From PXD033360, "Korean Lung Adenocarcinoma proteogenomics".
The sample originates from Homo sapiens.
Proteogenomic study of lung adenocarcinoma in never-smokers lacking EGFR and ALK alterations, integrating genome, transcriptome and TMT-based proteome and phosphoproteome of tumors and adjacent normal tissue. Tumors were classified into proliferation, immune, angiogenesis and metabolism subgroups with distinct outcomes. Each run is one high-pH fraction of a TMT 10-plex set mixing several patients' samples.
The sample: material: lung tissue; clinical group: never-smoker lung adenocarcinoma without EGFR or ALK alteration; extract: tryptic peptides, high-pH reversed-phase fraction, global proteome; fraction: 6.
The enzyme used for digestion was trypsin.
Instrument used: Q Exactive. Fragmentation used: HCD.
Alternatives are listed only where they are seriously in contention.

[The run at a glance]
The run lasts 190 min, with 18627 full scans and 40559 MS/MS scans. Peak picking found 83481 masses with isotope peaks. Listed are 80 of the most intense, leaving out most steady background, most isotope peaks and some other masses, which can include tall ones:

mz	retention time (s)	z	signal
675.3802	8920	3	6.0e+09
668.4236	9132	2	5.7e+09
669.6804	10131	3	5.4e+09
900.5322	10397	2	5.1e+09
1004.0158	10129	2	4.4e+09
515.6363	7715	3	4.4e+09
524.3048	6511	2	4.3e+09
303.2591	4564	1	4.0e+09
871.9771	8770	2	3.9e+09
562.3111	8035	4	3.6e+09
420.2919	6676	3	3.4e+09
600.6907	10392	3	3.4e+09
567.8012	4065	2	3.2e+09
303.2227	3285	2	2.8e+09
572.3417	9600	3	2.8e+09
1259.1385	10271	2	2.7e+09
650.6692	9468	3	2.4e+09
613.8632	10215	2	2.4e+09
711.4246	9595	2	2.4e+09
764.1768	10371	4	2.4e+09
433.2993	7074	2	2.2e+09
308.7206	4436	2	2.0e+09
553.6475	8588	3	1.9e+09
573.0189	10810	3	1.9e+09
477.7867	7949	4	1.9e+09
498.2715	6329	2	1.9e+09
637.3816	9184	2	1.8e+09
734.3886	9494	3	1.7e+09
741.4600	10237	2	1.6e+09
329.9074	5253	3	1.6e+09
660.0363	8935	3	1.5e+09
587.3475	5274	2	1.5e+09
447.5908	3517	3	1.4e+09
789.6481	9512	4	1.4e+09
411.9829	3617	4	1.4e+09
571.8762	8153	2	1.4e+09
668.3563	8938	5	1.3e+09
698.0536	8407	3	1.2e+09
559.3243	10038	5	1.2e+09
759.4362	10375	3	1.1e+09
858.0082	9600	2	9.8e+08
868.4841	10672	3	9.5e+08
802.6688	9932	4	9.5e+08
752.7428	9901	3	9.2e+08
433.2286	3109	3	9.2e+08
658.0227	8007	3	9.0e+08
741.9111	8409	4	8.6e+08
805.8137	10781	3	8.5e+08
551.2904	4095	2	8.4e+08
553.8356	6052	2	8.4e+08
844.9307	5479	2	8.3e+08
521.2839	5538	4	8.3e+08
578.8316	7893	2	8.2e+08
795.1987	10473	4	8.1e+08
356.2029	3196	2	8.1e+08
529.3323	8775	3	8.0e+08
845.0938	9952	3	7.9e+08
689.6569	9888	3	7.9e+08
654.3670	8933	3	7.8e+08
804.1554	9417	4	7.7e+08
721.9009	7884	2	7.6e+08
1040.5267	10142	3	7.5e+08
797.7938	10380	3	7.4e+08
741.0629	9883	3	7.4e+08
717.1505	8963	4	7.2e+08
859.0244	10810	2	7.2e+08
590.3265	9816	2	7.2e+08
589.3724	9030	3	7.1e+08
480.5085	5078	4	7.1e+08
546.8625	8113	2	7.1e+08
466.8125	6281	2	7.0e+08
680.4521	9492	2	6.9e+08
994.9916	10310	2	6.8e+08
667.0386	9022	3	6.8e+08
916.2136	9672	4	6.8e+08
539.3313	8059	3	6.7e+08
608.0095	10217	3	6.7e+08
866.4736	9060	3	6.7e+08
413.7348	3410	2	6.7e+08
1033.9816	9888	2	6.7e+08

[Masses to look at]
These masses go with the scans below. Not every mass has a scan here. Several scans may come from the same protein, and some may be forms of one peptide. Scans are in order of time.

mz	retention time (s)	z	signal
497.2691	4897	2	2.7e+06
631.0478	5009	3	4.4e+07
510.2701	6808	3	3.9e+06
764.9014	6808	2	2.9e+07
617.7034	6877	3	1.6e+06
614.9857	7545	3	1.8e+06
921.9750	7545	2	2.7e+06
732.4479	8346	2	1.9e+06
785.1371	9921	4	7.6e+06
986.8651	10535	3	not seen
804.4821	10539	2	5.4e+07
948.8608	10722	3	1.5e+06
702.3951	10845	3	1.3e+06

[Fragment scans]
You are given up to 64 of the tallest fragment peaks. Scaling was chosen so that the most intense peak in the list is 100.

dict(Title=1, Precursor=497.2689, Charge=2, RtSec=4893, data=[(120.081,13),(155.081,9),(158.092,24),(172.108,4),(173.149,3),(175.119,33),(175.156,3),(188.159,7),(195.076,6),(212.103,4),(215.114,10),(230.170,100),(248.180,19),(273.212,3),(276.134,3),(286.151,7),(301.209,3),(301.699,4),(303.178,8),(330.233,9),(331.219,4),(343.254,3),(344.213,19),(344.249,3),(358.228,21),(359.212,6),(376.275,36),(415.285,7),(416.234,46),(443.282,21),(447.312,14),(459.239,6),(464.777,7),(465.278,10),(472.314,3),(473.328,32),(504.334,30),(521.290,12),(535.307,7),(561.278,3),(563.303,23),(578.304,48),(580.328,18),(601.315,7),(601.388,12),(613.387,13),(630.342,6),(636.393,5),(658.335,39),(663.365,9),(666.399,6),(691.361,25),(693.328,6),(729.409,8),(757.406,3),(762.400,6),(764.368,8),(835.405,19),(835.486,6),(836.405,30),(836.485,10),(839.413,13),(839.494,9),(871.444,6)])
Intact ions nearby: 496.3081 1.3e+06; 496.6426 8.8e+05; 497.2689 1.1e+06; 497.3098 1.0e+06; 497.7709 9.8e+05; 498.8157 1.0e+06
Interpreted peaks: y1 (175.119); y3 (303.178); y5 (578.304); y6 (693.328); b1 (301.209); b2 (416.234); b3 (563.303); b4 (691.361); b5 (762.400); y1-NH3 (158.092); y2-NH3 (215.114); y3-NH3 (286.151); y5-NH3 (561.278); a1 (273.212); a3 (535.307); a4 (663.365); imm F (120.081); tag ion (230.170)
Candidate: (tmt)-ADFQAGR
Certainty: very high, 99%

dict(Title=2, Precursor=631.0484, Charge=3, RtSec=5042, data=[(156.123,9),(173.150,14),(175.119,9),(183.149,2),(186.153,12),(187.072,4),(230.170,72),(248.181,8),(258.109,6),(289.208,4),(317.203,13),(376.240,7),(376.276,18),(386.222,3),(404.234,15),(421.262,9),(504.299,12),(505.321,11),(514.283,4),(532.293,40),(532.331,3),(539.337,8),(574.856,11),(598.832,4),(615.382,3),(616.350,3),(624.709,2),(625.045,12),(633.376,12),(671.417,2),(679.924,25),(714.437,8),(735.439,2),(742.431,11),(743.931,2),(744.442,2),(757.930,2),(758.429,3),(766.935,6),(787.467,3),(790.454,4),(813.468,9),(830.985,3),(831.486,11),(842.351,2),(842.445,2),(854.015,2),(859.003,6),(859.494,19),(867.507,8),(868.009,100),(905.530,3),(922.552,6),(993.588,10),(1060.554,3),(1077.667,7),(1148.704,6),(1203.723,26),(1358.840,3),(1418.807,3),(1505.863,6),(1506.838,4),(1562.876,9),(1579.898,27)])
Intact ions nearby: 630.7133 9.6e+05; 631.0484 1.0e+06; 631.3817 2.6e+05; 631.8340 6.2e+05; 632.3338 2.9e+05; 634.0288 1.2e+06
Interpreted peaks: none made
Candidate: not identified

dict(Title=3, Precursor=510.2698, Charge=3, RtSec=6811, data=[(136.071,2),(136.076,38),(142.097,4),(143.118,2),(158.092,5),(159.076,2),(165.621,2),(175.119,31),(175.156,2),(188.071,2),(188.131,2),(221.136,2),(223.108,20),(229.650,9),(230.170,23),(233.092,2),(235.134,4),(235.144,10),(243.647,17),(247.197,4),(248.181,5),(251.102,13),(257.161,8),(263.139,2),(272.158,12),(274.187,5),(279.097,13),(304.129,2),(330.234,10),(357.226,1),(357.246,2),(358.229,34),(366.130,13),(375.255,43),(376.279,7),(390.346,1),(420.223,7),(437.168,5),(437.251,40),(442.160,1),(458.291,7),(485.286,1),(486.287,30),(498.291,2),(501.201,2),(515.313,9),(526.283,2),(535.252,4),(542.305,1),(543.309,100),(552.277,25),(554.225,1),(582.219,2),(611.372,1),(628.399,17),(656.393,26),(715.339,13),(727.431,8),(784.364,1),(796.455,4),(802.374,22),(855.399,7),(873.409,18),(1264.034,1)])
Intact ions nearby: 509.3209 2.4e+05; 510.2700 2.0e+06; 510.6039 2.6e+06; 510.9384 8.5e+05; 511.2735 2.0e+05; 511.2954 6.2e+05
Interpreted peaks: y1 (175.119); y2 (274.187); y3 (437.251); y4 (552.277); y5 (715.339); y6 (802.374); y7 (873.409); b1 (358.229); b2 (486.287); b3 (543.309); b4 (656.393); b5 (727.431); y1-NH3 (158.092); y2-NH3 (257.161); y3-NH3 (420.223); y4-NH3 (535.252); y6-H2O (784.364); y7-H2O (855.399); b3-NH3 (526.283); b6-H2O (796.455); a1 (330.234); a2 (458.291); a3 (515.313); a4 (628.399); internal AS (159.076); internal SY-CO (223.108); internal SY-H2O (233.092); internal YV-CO (235.144); internal SY (251.102); internal YV (263.139); internal LAS (272.158); internal YD (279.097); internal SYD (366.130); internal ASYD (437.168); internal YDY (442.160); imm Y (136.076); tag ion (230.170)
Candidate: (tmt)-QQGLASYDYVR
Certainty: very high, 99%

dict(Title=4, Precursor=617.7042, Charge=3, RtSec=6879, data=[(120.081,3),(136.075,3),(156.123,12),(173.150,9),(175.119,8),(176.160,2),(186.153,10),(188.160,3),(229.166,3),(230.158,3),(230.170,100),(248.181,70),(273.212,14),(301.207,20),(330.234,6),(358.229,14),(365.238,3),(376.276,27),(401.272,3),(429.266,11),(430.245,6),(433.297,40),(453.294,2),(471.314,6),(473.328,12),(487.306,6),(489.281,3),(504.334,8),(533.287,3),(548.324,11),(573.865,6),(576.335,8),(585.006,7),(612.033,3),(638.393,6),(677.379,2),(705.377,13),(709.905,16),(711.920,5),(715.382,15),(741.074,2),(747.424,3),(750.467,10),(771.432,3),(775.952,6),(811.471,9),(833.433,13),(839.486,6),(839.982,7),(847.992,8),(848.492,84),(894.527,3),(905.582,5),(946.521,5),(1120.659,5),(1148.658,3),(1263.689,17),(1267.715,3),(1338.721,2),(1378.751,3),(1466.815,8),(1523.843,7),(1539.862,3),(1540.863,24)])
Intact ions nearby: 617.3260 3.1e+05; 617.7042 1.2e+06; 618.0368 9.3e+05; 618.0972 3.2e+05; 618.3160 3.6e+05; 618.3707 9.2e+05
Interpreted peaks: y1 (376.276); y2 (433.297); y3 (548.324); y4 (905.582); y4²⁺ (453.294); y6²⁺ (573.865); y7²⁺ (638.393); y8²⁺ (711.920); y9²⁺ (775.952); b1 (301.207); b2 (429.266); b3 (576.335); b4 (705.377); b5 (833.433); b6 (946.521); b8²⁺ (709.905); a1 (273.212); a2 (401.272); a4 (677.379); precursor-NH3³⁺ (612.033); imm F (120.081); tag ion (230.170)
Candidate: (tmt)-AQFEQLK(tmt)DGK(tmt)
Certainty: very high, 99%

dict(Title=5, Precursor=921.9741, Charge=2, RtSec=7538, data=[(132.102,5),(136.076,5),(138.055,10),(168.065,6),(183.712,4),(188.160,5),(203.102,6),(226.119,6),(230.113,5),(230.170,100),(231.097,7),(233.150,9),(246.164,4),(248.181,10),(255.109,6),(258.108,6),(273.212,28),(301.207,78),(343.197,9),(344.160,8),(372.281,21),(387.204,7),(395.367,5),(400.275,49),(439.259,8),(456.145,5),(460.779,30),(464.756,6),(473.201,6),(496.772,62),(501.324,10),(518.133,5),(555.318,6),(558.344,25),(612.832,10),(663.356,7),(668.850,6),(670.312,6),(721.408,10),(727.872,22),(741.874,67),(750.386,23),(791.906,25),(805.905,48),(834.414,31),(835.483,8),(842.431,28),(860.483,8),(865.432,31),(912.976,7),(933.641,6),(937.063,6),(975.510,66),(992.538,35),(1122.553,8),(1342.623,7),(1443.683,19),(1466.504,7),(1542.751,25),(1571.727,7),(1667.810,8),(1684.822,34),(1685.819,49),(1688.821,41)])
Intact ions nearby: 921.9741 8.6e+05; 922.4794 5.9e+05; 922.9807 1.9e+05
Interpreted peaks: y1 (132.102); y2 (233.150); y9 (1122.553); y11 (1342.623); y12 (1443.683); y13 (1542.751); b1 (301.207); b2 (400.275); b3 (501.324); b4 (558.344); b5 (721.408); b7 (992.538); b7²⁺ (496.772); b11²⁺ (741.874); b12²⁺ (805.905); y3-H2O (343.197); b6-NH3 (860.483); b7-NH3 (975.510); a1 (273.212); a2 (372.281); precursor-H2O²⁺ (912.976); internal TE-CO (203.102); internal QT (230.113); internal TE (231.097); internal EQ (258.108); imm Y (136.076); tag ion (230.170)
Candidate: (tmt)-AVTGYRDPYTEQTI
Certainty: very high, 99%

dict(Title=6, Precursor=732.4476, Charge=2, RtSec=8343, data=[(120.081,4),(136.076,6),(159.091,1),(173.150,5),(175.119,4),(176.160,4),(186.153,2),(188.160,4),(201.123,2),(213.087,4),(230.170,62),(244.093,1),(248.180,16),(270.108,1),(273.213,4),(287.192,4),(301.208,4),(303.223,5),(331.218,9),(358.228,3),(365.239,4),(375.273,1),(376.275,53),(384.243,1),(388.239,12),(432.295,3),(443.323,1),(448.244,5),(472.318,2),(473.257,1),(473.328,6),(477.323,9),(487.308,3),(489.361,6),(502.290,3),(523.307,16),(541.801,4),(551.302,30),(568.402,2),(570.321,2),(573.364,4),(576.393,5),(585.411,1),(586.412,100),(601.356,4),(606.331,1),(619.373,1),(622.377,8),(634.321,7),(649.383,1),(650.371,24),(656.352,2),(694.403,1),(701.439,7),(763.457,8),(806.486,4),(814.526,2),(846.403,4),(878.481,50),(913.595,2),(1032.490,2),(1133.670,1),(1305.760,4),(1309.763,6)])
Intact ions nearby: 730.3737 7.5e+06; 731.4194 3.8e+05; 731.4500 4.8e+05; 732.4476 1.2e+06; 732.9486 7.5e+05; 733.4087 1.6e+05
Interpreted peaks: y1 (376.275); y2 (489.361); y3 (586.412); y4 (701.439); y5 (814.526); y6 (913.595); y8 (1133.670); b1 (331.218); b2 (388.239); b3 (551.302); b4 (650.371); b5 (763.457); b6 (878.481); y3-H2O (568.402); a1 (303.223); a3 (523.307); a4 (622.377); internal DP (213.087); imm Y (136.076); tag ion (230.170)
Candidate: (tmt)-TGYVIDPIK(tmt)
Certainty: very high, 99%

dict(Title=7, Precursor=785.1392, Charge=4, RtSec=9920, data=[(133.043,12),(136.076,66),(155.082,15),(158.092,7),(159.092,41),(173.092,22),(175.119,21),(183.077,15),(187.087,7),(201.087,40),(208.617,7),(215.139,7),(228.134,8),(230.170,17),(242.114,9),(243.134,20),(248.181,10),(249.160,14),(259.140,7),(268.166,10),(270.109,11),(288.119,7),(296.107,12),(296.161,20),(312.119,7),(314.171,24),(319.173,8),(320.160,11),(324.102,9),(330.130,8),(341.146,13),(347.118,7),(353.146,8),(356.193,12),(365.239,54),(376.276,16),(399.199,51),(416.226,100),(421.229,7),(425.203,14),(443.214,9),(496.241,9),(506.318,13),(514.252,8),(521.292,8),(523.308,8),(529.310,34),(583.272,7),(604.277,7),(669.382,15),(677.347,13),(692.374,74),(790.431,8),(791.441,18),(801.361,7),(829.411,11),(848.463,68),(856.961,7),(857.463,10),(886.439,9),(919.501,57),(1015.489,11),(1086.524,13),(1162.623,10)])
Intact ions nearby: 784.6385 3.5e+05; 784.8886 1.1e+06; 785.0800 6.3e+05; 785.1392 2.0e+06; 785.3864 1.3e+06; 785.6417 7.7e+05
Interpreted peaks: y1 (175.119); y3 (319.173); y4 (416.226); y4²⁺ (208.617); y5 (529.310); y6 (692.374); y7 (791.441); y8 (848.463); y9 (919.501); y12 (1162.623); y1-NH3 (158.092); y4-NH3 (399.199); internal PG (155.082); internal EA-CO (173.092); internal EA-H2O (183.077); internal EA (201.087); internal LE-CO (215.139); internal VAG (228.134); internal PGS (242.114); internal LE (243.134); internal LPG (268.166); internal AES-H2O (270.109); internal AES (288.119); internal C(cam)Y-CO (296.107); internal ALE-H2O (296.161); internal EAE-H2O (312.119); internal ALE (314.171); internal GVY (320.160); internal C(cam)Y (324.102); internal EAE (330.130); internal WC(cam) (347.118); internal LEAE (443.214); imm C(cam) (133.043); imm Y (136.076); imm W (159.092); tag ion (230.170)
Candidate: (tmt)-EALEAESAWC(cam)YLYGTGSVAGVYLPGSR as its M+2 isotope
Certainty: high, 90%

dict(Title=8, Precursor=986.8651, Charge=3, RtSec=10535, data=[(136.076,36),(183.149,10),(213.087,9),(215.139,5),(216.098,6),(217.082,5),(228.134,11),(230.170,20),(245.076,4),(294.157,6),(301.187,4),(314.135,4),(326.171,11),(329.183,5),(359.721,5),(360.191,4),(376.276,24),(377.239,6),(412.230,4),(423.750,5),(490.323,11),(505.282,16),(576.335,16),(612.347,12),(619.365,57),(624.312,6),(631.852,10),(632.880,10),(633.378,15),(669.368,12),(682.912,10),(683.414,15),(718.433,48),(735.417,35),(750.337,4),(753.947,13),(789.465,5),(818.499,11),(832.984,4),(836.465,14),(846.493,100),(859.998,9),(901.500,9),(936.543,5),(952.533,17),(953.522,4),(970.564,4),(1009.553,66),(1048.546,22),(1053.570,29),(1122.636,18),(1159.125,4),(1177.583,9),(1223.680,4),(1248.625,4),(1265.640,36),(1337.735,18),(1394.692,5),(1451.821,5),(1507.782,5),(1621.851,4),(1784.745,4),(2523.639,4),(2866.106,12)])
Interpreted peaks: y15 (1621.851); b1 (377.239); b2 (490.323); b3 (619.365); b4 (718.433); b5 (846.493); b6 (1009.553); b7 (1122.636); b8 (1223.680); b10 (1337.735); y12-H2O (1248.625); y20-NH3²⁺ (1048.546); a5 (818.499); internal PD (213.087); internal LT (215.139); internal TGG (216.098); internal DT (217.082); internal VQ (228.134); internal DE (245.076); internal PDT (314.135); internal PLD (326.171); internal LTGG (329.183); internal TPGR (412.230); internal PDTPGR (624.312); imm Y (136.076); tag ion (230.170)
Candidate: (tmt)-FLEVQYLTGGLIEPDTPGRVPLDEA
Certainty: high, 90%

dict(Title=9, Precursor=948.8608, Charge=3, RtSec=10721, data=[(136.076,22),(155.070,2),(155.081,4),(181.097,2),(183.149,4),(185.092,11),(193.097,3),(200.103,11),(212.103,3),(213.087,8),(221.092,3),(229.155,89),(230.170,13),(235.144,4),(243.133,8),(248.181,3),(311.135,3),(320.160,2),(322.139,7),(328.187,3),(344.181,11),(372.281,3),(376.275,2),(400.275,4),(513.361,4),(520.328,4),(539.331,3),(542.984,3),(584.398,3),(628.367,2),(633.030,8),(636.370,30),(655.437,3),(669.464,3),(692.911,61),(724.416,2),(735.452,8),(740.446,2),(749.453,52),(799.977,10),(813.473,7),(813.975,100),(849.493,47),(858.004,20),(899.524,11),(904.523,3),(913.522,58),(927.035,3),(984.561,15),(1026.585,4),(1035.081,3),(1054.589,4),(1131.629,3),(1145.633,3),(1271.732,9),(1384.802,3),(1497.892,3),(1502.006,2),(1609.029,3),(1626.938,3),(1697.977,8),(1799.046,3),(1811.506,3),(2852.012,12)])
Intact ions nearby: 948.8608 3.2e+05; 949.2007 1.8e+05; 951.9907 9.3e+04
Interpreted peaks: y2 (229.155); y3 (344.181); b2 (400.275); b3 (513.361); b4 (669.464); b10 (1271.732); b10²⁺ (636.370); b11²⁺ (692.911); b12 (1497.892); b12²⁺ (749.453); b13 (1626.938); b13²⁺ (813.975); b14 (1697.977); b14²⁺ (849.493); b15²⁺ (913.522); b17²⁺ (984.561); b18²⁺ (1035.081); b12-H2O²⁺ (740.446); b15-H2O²⁺ (904.523); b19-H2O²⁺ (1054.589); a2 (372.281); internal PG (155.081); internal DP-CO (185.092); internal GY-CO (193.097); internal AQ (200.103); internal DP (213.087); internal GY (221.092); internal EL (243.133); internal TAF (320.160); internal TGY (322.139); internal VID (328.187); imm Y (136.076); tag ion (230.170)
Candidate: (tmt)-GIIRPGTAFELLEAQAATGYVIDPI
Certainty: very high, 99%

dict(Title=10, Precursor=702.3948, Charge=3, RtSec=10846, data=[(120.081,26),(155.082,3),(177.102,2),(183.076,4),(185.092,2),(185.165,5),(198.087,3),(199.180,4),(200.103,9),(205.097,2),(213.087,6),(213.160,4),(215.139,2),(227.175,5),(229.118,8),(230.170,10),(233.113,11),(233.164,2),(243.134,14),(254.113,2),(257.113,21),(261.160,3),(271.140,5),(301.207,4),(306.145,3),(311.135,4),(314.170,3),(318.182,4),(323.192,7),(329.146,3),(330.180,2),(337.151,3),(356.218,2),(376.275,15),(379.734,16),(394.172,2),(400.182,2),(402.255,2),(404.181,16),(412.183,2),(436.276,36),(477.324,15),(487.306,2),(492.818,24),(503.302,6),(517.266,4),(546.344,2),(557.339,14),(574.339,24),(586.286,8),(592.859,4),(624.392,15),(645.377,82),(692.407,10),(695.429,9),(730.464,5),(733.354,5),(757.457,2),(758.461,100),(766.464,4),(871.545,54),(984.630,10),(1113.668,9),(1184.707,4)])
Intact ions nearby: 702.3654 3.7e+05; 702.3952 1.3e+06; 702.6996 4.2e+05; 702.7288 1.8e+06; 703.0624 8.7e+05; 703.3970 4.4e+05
Interpreted peaks: y2 (233.113); b1 (301.207); b2 (402.255); b3 (503.302); b4 (574.339); b5 (645.377); b6 (758.461); b7 (871.545); b8 (984.630); b9 (1113.668); b10 (1184.707); a4 (546.344); a6 (730.464); internal GF-CO (177.102); internal LV-CO (185.165); internal LL-CO (199.180); internal AQ (200.103); internal GF (205.097); internal LV (213.160); internal LE-CO (215.139); internal LL (227.175); internal FL-CO (233.164); internal LE (243.134); internal FL (261.160); internal AQA (271.140); internal TGF (306.145); internal EAQ-H2O (311.135); internal LEA (314.170); internal GFL (318.182); internal EAQ (329.146); internal LLE (356.218); internal EAQA (400.182); imm F (120.081); tag ion (230.170)
Candidate: (tmt)-ATTAALLLEAQAATGFLVD
Certainty: very high, 99%

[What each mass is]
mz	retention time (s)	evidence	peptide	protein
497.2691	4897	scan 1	(tmt)-ADFQAGR	PLEC
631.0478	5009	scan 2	unknown	-
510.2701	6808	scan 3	(tmt)-QQGLASYDYVR	PLEC
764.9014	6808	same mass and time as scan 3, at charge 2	(tmt)-QQGLASYDYVR	PLEC
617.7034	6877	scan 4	(tmt)-AQFEQLK(tmt)DGK(tmt)	PLEC
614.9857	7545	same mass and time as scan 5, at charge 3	(tmt)-AVTGYRDPYTEQTI	PLEC
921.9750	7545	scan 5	(tmt)-AVTGYRDPYTEQTI	PLEC
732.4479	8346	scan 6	(tmt)-TGYVIDPIK(tmt)	PLEC
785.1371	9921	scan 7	(tmt)-EALEAESAWC(cam)YLYGTGSVAGVYLPGSR as its M+2 isotope	PLEC
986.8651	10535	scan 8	(tmt)-FLEVQYLTGGLIEPDTPGRVPLDEA	PLEC
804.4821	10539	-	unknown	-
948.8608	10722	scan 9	(tmt)-GIIRPGTAFELLEAQAATGYVIDPI	PLEC
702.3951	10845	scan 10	(tmt)-ATTAALLLEAQAATGFLVD	PLEC

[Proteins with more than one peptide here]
- Scans 1, 3, 4, 5, 6, 7, 8, 9 and 10: 9 peptides of Plectin (PLEC, Q15149). These scans cover residues 3463-3472, 3519-3537, 3743-3749, 3771-3781, 3812-3838, 3904-3917, 4093-4118 and 4524-4548 of its 4684 residues.